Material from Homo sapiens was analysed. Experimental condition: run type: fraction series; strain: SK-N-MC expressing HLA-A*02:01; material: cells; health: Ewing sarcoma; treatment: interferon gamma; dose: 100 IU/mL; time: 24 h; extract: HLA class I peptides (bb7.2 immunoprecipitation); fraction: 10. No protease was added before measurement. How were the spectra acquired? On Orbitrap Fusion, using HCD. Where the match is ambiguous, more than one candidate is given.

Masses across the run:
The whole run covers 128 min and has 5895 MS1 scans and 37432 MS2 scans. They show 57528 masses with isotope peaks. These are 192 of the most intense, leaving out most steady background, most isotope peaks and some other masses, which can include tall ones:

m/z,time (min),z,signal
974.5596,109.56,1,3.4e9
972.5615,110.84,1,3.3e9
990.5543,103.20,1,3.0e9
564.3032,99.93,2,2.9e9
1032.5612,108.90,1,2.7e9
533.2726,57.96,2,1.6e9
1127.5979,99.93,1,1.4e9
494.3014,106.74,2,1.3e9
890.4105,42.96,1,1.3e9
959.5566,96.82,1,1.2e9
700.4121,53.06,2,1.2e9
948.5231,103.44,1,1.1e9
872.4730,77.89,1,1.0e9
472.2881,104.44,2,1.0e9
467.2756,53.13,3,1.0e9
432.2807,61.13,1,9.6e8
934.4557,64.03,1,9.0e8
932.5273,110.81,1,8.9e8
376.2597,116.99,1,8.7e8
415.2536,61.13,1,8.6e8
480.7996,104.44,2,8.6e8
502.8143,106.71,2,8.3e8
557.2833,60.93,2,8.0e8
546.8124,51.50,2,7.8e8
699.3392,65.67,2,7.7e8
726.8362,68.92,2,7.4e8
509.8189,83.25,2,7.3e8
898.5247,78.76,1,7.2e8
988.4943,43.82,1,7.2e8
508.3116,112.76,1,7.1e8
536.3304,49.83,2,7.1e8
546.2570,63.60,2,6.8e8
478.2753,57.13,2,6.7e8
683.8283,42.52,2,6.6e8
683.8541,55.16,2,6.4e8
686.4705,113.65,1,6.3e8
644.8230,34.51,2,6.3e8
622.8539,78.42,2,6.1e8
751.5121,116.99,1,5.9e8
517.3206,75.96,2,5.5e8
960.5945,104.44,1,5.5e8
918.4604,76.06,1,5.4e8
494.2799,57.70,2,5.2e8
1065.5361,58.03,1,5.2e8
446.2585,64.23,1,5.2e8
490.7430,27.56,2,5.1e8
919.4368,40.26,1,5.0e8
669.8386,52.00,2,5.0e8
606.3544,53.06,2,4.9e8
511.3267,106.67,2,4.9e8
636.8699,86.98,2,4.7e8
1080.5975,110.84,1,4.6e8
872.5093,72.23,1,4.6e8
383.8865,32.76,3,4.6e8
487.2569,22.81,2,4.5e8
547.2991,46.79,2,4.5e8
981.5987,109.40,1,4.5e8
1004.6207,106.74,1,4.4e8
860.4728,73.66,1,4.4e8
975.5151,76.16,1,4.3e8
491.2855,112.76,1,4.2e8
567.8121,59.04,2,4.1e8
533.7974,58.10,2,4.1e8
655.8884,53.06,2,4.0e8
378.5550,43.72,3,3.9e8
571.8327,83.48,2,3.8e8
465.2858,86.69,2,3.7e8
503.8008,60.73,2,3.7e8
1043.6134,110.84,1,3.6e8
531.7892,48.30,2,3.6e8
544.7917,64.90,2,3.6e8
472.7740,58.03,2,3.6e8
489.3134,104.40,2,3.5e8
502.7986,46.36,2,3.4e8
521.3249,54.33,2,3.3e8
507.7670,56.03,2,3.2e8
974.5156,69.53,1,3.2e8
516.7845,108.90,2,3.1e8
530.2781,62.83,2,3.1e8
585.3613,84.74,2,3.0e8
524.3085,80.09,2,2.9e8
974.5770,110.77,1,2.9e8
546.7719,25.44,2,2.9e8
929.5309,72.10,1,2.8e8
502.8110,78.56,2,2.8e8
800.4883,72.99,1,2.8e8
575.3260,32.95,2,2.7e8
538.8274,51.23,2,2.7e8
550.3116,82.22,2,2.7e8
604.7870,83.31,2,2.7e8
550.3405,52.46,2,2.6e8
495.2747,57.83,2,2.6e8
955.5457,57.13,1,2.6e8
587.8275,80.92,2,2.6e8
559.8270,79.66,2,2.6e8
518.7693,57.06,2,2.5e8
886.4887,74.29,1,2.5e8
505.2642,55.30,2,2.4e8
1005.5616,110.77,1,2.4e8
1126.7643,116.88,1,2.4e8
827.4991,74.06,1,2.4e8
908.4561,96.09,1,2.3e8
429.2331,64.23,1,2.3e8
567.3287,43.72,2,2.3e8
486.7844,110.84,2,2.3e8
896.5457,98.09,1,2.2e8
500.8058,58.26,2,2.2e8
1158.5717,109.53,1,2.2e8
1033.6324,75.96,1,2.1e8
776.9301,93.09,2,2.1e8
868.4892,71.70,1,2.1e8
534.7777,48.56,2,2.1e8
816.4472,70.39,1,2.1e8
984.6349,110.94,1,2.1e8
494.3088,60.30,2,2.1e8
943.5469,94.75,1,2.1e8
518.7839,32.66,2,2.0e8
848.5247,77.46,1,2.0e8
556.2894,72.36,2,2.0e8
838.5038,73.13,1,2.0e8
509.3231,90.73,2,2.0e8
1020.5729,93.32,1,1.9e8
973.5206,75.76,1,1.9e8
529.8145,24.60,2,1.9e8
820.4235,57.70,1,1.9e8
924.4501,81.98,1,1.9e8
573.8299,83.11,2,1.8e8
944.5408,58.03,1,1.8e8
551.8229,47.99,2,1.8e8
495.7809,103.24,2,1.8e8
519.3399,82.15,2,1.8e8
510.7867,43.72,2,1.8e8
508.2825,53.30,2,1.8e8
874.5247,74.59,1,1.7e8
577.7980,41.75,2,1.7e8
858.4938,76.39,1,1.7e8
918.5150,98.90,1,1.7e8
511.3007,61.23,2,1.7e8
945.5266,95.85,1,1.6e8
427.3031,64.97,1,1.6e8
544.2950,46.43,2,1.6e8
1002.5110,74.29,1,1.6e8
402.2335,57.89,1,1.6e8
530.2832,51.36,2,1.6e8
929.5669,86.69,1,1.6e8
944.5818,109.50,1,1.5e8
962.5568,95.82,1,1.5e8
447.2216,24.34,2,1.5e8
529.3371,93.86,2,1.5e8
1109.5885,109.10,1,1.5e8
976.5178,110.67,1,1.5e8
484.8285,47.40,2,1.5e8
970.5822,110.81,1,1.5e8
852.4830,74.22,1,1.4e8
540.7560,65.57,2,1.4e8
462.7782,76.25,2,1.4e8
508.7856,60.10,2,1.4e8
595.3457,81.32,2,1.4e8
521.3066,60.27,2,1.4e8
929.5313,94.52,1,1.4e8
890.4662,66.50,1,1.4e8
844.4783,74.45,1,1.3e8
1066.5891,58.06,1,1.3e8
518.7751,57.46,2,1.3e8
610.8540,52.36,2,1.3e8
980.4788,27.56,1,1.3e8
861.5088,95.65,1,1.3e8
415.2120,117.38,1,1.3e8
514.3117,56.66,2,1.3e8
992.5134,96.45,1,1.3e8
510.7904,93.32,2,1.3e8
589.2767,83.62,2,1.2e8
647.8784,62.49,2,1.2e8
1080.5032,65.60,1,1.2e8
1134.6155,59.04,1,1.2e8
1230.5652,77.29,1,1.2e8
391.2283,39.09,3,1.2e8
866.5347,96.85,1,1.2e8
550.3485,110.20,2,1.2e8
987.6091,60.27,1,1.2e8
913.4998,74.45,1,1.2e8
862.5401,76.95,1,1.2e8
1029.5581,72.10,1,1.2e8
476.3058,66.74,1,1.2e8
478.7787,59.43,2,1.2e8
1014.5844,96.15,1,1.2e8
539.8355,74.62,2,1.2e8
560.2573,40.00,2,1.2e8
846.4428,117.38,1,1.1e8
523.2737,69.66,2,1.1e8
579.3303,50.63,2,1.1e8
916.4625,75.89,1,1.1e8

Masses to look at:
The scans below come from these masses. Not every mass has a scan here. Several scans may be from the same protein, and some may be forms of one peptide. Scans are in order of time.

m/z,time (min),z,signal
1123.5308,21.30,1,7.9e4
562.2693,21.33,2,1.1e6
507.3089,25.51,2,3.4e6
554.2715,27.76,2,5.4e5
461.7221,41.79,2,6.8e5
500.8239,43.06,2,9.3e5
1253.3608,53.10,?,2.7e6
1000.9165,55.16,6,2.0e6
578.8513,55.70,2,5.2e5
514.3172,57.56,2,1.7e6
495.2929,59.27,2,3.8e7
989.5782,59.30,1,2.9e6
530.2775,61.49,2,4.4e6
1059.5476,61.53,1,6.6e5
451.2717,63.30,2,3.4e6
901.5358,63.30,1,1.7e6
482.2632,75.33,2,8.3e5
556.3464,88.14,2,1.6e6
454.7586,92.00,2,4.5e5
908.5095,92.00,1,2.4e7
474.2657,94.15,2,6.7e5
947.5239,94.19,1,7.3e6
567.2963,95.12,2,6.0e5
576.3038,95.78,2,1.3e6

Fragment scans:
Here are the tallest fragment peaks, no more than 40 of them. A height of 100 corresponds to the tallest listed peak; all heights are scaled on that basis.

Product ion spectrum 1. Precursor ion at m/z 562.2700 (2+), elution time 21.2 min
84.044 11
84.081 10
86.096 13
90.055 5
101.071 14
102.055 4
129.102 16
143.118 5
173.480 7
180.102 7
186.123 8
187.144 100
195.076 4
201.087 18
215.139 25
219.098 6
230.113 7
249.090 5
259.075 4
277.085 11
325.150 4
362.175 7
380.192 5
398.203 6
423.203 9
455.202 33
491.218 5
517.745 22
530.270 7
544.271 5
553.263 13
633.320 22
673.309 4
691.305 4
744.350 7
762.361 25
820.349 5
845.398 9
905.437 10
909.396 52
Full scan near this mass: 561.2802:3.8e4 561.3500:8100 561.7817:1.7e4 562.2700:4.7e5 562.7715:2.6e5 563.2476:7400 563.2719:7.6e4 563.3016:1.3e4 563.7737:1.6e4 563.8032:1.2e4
Explained peaks:
90.055  y1 +A
219.098  y2 +E
633.320  y6
762.361  y7 +E
909.396  y8 +M[+15.9949]
455.202  y8^2+
215.139  b2 +TL
362.175  b3 +M[+15.9949]
491.218  b4 +E
905.437  b8
517.745  b9^2+ +E
201.087  y2-18
744.350  y7-18
845.398  y8-64
423.203  y8-64^2+
380.192  b7-18^2+
187.144  a2
530.270  parent-64^2+
553.263  parent-18^2+
186.123  internal GK
230.113  internal TQ
249.090  internal M[+15.9949]E-28
259.075  internal M[+15.9949]E-18
277.085  internal M[+15.9949]E
84.044  Imm-E-18
84.081  Imm-K-17
86.096  Imm-L/I
101.071  Imm-Q
102.055  Imm-E
Putative peptide: TLM[+15.9949]EGKTQEA
Match probability: 0.99
Competing matches: none

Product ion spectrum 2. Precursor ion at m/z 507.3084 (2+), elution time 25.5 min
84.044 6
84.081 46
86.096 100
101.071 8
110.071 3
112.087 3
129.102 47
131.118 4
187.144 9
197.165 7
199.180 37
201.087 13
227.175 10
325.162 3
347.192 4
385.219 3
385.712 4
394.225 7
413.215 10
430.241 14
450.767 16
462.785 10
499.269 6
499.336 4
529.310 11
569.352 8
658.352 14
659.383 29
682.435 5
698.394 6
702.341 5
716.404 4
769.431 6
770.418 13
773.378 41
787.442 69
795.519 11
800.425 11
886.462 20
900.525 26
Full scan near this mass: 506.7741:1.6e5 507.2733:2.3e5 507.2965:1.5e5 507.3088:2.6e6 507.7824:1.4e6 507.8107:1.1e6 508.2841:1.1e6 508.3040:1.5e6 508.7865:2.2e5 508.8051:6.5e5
Explained peaks:
347.192  y3 +KEA
659.383  y6 +GRV
787.442  y7 +Q
394.225  y7^2+
900.525  y8 +L
450.767  y8^2+
227.175  b2 +IL
795.519  b7
462.785  b8^2+ +E
201.087  y2-18
769.431  y7-18
770.418  y7-17
385.219  y7-18^2+
385.712  y7-17^2+
199.180  a2
84.044  Imm-E-18
84.081  Imm-K-17
86.096  Imm-L/I
101.071  Imm-Q
112.087  Imm-R-17
Putative peptide: ILQGRVKEA
Match probability: 0.99
Competing matches: none

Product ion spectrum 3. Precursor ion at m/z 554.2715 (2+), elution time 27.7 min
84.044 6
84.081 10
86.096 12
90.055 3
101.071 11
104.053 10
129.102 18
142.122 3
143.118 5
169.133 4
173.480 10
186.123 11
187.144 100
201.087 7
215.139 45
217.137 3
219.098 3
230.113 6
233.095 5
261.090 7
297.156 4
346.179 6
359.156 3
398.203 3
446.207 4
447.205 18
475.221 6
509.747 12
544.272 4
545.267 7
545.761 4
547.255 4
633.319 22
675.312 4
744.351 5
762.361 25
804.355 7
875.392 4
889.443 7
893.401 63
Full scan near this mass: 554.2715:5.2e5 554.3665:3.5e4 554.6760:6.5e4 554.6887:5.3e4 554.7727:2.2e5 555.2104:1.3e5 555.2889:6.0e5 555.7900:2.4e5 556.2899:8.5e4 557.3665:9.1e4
Against scan 1, the neutral mass is about 16.00 Da lighter. Shared peaks include that scan's b2, y1, y2, y6 and y7. Shifted by that mass, divided by the ion's charge: that scan's b3 to 346.179, b4 to 475.221, b8 to 889.443, b9^2+ to 509.747, y8 to 893.401.
Explained peaks:
90.055  y1 +A
219.098  y2 +E
633.319  y6
762.361  y7 +E
893.401  y8 +M
447.205  y8^2+
215.139  b2 +TL
346.179  b3 +M
475.221  b4 +E
889.443  b8
509.747  b9^2+ +E
201.087  y2-18
875.392  y8-18
744.351  b7-17
187.144  a2
545.267  parent-18^2+
545.761  parent-17^2+
186.123  internal GK
230.113  internal TQ
233.095  internal ME-28
261.090  internal ME
359.156  internal TQE
446.207  internal MEGK
84.044  Imm-E-18
84.081  Imm-K-17
86.096  Imm-L/I
101.071  Imm-Q
104.053  Imm-M
Putative peptide: TLMEGKTQEA
Match probability: 0.99
Competing matches: none

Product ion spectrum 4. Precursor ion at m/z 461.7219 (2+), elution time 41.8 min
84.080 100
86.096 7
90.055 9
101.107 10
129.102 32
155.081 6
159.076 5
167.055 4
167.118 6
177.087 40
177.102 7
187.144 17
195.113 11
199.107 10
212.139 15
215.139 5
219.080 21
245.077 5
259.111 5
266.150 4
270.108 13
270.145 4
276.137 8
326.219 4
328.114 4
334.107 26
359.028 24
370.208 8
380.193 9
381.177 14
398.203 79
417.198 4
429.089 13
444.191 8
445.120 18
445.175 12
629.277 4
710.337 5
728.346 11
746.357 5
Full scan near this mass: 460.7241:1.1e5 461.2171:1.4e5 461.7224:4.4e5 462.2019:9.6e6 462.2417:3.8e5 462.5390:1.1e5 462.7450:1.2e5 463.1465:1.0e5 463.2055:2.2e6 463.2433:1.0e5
Explained peaks:
90.055  y1 +A
177.087  y2 +S
215.139  b2 +TL
746.357  b7
159.076  y2-18
629.277  b6-18
728.346  b7-18
187.144  a2
86.096  Imm-L/I
Putative peptide: TLDETSVSA
Match probability: 0.90
Competing matches: none

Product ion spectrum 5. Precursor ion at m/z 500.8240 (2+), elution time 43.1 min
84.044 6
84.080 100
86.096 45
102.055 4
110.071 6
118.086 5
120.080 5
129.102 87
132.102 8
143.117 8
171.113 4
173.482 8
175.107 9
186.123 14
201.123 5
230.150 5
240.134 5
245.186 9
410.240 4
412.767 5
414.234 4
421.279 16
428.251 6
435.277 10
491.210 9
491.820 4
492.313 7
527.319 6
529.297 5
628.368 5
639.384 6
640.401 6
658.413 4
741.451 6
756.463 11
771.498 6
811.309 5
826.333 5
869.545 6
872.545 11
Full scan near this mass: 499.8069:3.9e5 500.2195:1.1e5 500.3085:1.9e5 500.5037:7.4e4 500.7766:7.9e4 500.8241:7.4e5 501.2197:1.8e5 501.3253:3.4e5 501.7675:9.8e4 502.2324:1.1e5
Explained peaks:
132.102  y1 +L
245.186  y2 +L
658.413  y6
771.498  y7 +L
872.545  y8 +T
230.150  b2 +KT
756.463  b7
869.545  b8 +L
435.277  b8^2+
640.401  y6-18
639.384  b6-18
491.820  parent-18^2+
492.313  parent-17^2+
414.234  internal GKEV
428.251  internal LGKE
84.044  Imm-E-18
84.080  Imm-K-17
86.096  Imm-L/I
102.055  Imm-E
Putative peptide: KTLGKEVLL
Match probability: 0.98
Competing matches: none

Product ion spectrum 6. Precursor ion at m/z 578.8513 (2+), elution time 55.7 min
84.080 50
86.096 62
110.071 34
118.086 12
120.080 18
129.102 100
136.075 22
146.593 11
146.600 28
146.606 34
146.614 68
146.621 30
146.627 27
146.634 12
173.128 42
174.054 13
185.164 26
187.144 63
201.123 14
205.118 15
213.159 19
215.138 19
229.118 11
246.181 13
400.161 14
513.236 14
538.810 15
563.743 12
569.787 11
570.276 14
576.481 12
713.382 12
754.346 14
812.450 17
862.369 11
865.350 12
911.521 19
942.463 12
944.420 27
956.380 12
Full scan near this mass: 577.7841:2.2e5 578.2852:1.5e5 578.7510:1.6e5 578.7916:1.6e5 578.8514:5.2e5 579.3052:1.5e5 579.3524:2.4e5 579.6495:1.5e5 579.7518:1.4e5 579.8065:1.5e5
Explained peaks:
118.086  y1 +V
246.181  y2 +K
713.382  b6
812.450  b7 +V
911.521  b8 +V
84.080  Imm-K-17
86.096  Imm-L/I
Putative peptide: KLQDLDVVKV
Match probability: 0.90
Competing matches: none

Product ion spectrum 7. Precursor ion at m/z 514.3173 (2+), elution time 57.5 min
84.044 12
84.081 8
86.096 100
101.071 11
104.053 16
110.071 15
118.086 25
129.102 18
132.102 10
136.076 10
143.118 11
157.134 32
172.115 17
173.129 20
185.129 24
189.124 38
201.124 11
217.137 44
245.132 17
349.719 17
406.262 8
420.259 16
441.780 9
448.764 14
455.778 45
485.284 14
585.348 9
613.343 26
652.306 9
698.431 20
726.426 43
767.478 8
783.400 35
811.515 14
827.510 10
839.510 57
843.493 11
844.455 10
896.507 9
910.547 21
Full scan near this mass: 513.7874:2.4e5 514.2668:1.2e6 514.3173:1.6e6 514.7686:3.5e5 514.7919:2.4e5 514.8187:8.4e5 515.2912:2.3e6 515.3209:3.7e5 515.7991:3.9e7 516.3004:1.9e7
Explained peaks:
118.086  y1 +V
189.124  y2 +A
827.510  y7
201.124  b2 +SL
485.284  b4 +QR
613.343  b5 +Q
726.426  b6 +I
839.510  b7 +L
420.259  b7^2+
910.547  b8 +A
455.778  b8^2+
173.129  a2
585.348  a5
698.431  a6
811.515  a7
157.134  internal LA-28
185.129  internal LA
84.044  Imm-Q-17
86.096  Imm-L/I
101.071  Imm-Q
Putative peptide: SLQRQILAV
Match probability: 0.99
Competing matches: none

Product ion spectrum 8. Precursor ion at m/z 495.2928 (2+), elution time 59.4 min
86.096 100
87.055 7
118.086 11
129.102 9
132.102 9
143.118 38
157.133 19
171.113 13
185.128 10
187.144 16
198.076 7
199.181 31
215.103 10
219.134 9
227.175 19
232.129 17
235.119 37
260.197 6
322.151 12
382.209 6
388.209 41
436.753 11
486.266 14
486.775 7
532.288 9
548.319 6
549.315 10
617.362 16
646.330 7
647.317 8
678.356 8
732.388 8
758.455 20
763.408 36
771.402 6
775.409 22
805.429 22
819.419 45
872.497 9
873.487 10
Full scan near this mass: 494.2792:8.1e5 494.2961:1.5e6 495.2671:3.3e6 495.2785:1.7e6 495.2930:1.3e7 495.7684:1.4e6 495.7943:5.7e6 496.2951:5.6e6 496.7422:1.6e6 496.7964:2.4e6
Explained peaks:
118.086  y1 +V
232.129  y2 +N
763.408  y7
382.209  y7^2+
227.175  b2 +IL
548.319  b5 +PHS
758.455  b7 +PI
872.497  b8 +N
436.753  b8^2+
215.103  y2-17
199.181  a2
486.775  parent-17^2+
235.119  internal PH
322.151  internal PHS
532.288  internal PHSPI
646.330  internal PHSPIN
86.096  Imm-L/I
87.055  Imm-N
Putative peptide: ILPHSPINV
Match probability: 0.99
Competing matches: none

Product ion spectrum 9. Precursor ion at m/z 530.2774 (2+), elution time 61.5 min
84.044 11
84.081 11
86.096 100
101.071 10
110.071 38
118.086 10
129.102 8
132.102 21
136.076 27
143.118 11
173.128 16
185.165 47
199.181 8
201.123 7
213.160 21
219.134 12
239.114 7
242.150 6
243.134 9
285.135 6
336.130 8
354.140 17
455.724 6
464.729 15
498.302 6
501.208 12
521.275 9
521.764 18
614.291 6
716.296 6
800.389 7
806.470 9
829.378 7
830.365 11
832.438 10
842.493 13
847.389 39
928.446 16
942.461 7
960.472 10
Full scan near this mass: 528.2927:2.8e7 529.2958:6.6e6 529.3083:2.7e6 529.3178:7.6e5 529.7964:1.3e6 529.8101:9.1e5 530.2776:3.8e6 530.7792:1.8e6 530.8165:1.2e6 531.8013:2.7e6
Explained peaks:
132.102  y1 +L
847.389  y7
960.472  y8 +L
213.160  b2 +VL
800.389  b7
928.446  b8 +Q
464.729  b8^2+
242.150  y2-18
243.134  y2-17
614.291  y5-17
829.378  y7-18
830.365  y7-17
942.461  y8-18
455.724  b8-18^2+
185.165  a2
521.275  parent-18^2+
521.764  parent-17^2+
239.114  internal TH
285.135  internal HF
336.130  internal DTH-18
354.140  internal DTH
501.208  internal DTHF
84.044  Imm-Q-17
86.096  Imm-L/I
101.071  Imm-Q
110.071  Imm-H
Putative peptide: VLDTHFSQL
Match probability: 0.99
Competing matches: none

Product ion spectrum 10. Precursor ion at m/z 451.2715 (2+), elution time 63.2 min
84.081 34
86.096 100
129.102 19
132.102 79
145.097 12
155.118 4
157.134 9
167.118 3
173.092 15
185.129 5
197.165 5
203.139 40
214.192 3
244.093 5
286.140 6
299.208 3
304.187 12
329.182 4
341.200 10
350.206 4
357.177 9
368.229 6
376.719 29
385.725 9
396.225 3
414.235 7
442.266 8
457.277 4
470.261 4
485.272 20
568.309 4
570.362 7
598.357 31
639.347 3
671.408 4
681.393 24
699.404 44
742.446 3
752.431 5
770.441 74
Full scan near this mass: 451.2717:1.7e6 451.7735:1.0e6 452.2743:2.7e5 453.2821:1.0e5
Explained peaks:
132.102  y1 +L
203.139  y2 +A
304.187  y3 +T
299.208  b3 +KLG
414.235  b4 +D
485.272  b5 +A
598.357  b6 +I
699.404  b7 +T
350.206  b7^2+
770.441  b8 +A
385.725  b8^2+
185.129  y2-18
396.225  b4-18
681.393  b7-18
341.200  b7-18^2+
752.431  b8-18
376.719  b8-18^2+
214.192  a2
457.277  a5
570.362  a6
671.408  a7
742.446  a8
442.266  parent-18^2+
145.097  internal TA-28
173.092  internal TA
244.093  internal GDA
286.140  internal LGD
357.177  internal LGDA
84.081  Imm-K-17
86.096  Imm-L/I
Putative peptide: KLGDAITAL
Match probability: 0.99
Competing matches: none

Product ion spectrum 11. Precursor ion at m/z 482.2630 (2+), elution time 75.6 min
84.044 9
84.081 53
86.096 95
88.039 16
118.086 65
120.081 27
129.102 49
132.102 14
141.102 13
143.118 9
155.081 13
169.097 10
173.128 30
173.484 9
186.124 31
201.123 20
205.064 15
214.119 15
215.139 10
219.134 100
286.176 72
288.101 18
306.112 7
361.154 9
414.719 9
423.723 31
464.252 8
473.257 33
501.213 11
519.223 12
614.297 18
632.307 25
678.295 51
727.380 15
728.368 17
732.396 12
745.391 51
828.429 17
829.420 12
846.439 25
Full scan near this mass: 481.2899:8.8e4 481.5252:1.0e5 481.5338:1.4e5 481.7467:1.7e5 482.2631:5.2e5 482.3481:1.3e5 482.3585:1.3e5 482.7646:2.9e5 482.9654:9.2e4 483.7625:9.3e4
Explained peaks:
118.086  y1 +V
219.134  y2 +T
214.119  b2 +NV
361.154  b3 +M[+15.9949]
519.223  b5 +GT
632.307  b6 +L
745.391  b7 +L
846.439  b8 +T
201.123  y2-18
732.396  y7-18
501.213  b5-18
614.297  b6-18
727.380  b7-18
728.368  b7-17
828.429  b8-18
829.420  b8-17
186.124  a2
473.257  parent-18^2+
205.064  internal M[+15.9949]G
215.139  internal TL
288.101  internal M[+15.9949]GT-18
306.112  internal M[+15.9949]GT
86.096  Imm-L/I
Putative peptide: NVM[+15.9949]GTLLTV
Match probability: 0.99
Competing matches: none

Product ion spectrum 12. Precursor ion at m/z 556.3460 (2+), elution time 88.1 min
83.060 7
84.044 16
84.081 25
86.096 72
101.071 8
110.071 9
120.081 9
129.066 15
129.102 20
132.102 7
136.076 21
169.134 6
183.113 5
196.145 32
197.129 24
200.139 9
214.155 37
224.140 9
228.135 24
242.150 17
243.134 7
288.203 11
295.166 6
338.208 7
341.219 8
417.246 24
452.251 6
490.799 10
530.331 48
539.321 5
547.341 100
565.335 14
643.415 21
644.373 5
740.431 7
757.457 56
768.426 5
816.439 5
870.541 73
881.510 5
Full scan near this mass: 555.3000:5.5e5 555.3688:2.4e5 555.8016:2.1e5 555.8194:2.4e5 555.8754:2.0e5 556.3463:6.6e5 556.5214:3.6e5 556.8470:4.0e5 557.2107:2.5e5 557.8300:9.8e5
Explained peaks:
132.102  y1 +L
288.203  y2 +R
417.246  y3 +E
530.331  y4 +I
643.415  y5 +I
757.457  y6 +N
870.541  y7 +L
242.150  b2 +QI
490.799  b8^2+
740.431  y6-17
224.140  b2-18
338.208  b3-17
452.251  b4-17
565.335  b5-17
101.071  a1
214.155  a2
547.341  parent-18^2+
200.139  internal LN-28
228.135  internal LN
243.134  internal IE
341.219  internal ILN
84.044  Imm-E-18
86.096  Imm-L/I
Putative peptide: QILNIIERL
Match probability: 0.99
Competing matches: none

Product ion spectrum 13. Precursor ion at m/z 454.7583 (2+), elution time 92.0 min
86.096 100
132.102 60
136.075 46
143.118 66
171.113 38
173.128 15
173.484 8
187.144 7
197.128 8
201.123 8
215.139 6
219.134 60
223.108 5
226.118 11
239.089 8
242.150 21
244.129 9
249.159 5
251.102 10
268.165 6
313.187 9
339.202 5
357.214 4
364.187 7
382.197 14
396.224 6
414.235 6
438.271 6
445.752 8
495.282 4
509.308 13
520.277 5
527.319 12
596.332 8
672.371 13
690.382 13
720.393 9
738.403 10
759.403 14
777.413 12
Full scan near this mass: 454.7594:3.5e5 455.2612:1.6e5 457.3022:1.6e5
Explained peaks:
132.102  y1 +L
219.134  y2 +S
382.197  y3 +Y
495.282  y4 +L
596.332  y5 +T
738.403  y7 +AA
171.113  b2 +GL
242.150  b3 +A
313.187  b4 +A
414.235  b5 +T
527.319  b6 +L
690.382  b7 +Y
777.413  b8 +S
201.123  y2-18
364.187  y3-18
720.393  y7-18
396.224  b5-18
509.308  b6-18
672.371  b7-18
759.403  b8-18
143.118  a2
445.752  parent-18^2+
187.144  internal TL-28
197.128  internal TL-18
215.139  internal TL
223.108  internal YS-28
226.118  internal AAT-18
244.129  internal AAT
251.102  internal YS
357.214  internal LAAT
86.096  Imm-L/I
136.075  Imm-Y
Putative peptide: GLAATLYSL
Match probability: 0.99
Competing matches: none

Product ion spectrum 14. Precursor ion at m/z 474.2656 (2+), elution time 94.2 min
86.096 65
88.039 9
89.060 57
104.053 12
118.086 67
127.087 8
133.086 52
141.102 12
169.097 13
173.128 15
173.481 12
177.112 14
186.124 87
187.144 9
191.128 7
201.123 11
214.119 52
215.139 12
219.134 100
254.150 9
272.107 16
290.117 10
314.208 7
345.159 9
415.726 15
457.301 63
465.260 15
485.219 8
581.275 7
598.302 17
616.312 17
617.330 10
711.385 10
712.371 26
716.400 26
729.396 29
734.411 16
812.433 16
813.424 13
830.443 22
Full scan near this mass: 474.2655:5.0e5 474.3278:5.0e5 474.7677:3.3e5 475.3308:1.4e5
Relative to scan 11, this peptide measures about 15.99 Da lighter. Shared peaks include scan 11's b2, y1 and y2. Moved by the same mass: scan 11's b3 to 345.159, b6 to 616.312, b7 to 729.396, b8 to 830.443.
Explained peaks:
118.086  y1 +V
219.134  y2 +T
734.411  y7
214.119  b2 +NV
345.159  b3 +M
616.312  b6 +GTL
729.396  b7 +L
830.443  b8 +T
201.123  y2-18
314.208  y3-18
716.400  y7-18
485.219  b5-18
598.302  b6-18
711.385  b7-18
712.371  b7-17
812.433  b8-18
813.424  b8-17
186.124  a2
465.260  parent-18^2+
187.144  internal TL-28
215.139  internal TL
272.107  internal MGT-18
290.117  internal MGT
86.096  Imm-L/I
104.053  Imm-M
Putative peptide: NVMGTLLTV
Match probability: 0.99
Competing matches: none

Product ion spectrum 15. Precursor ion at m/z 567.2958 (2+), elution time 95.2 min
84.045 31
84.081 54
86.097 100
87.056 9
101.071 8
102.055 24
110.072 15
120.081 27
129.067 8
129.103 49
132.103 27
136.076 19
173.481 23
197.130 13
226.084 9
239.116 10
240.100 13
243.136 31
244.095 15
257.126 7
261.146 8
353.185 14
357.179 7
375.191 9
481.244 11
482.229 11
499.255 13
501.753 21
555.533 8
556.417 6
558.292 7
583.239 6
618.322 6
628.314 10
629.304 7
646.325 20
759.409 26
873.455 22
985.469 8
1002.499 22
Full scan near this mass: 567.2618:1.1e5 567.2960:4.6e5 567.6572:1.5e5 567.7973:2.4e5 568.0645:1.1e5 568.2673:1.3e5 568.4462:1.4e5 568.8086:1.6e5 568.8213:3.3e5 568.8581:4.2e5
Explained peaks:
132.103  y1 +I
261.146  y2 +E
375.191  y3 +N
257.126  b2 +QQ
499.255  b4 +LE
646.325  b5 +F
759.409  b6 +L
873.455  b7 +N
1002.499  b8 +E
243.136  y2-18
357.179  y3-18
618.322  y5-17
239.116  b2-18
240.100  b2-17
353.185  b3-17
481.244  b4-18
482.229  b4-17
628.314  b5-18
629.304  b5-17
985.469  b8-17
101.071  a1
558.292  parent-18^2+
226.084  internal NE-18
244.095  internal NE
84.045  Imm-E-18
86.097  Imm-L/I
87.056  Imm-N
102.055  Imm-E
120.081  Imm-F
Putative peptide: QQLEFLNEI
Match probability: 0.99
Competing matches: none

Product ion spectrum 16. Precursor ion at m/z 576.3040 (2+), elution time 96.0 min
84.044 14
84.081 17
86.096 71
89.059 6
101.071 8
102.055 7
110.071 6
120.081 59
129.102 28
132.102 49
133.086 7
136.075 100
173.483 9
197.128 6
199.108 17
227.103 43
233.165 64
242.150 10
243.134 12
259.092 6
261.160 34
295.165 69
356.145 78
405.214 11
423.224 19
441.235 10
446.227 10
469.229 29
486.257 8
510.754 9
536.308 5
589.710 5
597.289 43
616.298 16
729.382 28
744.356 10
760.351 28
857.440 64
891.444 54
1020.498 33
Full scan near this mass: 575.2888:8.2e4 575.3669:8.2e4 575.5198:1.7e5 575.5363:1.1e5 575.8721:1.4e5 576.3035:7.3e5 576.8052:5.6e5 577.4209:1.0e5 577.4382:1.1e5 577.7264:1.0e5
Explained peaks:
132.102  y1 +L
295.165  y2 +Y
423.224  y3 +Q
536.308  y4 +I
891.444  y7 +PEE
261.160  b2 +FI
616.298  b5 +PEE
729.382  b6 +I
857.440  b7 +Q
1020.498  b8 +Y
405.214  y3-18
233.165  a2
199.108  internal PE-28
227.103  internal PE
242.150  internal IQ
243.134  internal EI
259.092  internal EE
356.145  internal PEE
469.229  internal IPEE
597.289  internal PEEIQ
760.351  internal PEEIQY
84.044  Imm-E-18
86.096  Imm-L/I
101.071  Imm-Q
102.055  Imm-E
120.081  Imm-F
136.075  Imm-Y
Putative peptide: FIPEEIQYL
Match probability: 0.99
Competing matches: none

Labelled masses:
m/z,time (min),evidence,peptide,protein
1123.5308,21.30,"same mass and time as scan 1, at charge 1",TLM[+15.9949]EGKTQEA,TTC21B
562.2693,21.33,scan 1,TLM[+15.9949]EGKTQEA,TTC21B
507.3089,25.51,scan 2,ILQGRVKEA,TTC21B
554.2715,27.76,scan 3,TLMEGKTQEA,TTC21B
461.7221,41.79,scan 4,TLDETSVSA,TTC21B
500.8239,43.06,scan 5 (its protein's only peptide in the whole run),KTLGKEVLL,TXLNG (rests on one peptide)
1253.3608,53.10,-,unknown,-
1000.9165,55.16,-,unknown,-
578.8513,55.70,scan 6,KLQDLDVVKV,HERC2
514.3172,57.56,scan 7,SLQRQILAV,HERC2 (or a close relative)
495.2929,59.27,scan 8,ILPHSPINV,HERC2 (or a close relative)
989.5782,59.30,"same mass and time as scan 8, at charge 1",ILPHSPINV,HERC2 (or a close relative)
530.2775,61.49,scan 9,VLDTHFSQL,TTC21B
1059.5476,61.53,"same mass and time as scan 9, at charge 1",VLDTHFSQL,TTC21B
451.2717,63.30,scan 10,KLGDAITAL,TTC21B
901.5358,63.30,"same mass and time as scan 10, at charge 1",KLGDAITAL,TTC21B
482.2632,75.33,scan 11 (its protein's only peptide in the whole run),NVM[+15.9949]GTLLTV,INTS2 (rests on one peptide)
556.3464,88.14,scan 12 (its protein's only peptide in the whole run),QILNIIERL,ERCC6L (rests on one peptide)
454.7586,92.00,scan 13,GLAATLYSL,HMGCS1
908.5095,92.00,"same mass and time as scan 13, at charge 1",GLAATLYSL,HMGCS1
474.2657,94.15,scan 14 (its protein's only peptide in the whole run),NVMGTLLTV,INTS2 (rests on one peptide)
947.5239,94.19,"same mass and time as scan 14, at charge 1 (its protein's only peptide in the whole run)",NVMGTLLTV,INTS2 (rests on one peptide)
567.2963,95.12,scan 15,QQLEFLNEI,TTC21B
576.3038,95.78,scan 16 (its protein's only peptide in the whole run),FIPEEIQYL,LRRC8B (rests on one peptide)

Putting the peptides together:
- Scans 1, 2, 3, 4, 9, 10 and 15: 6 peptides of Tetratricopeptide repeat protein 21B (TTC21B, Q7Z4L5). These scans cover residues 47-56, 335-343, 352-360, 379-387, 422-430 and 846-854 of its 1316 residues.
- Scans 6, 7 and 8: 3 peptides of E3 ubiquitin-protein ligase HERC2 (HERC2, O95714). These scans cover residues 653-662, 1584-1592 and 2066-2074 of its 4834 residues. 2 of the peptides could also come from a close relative.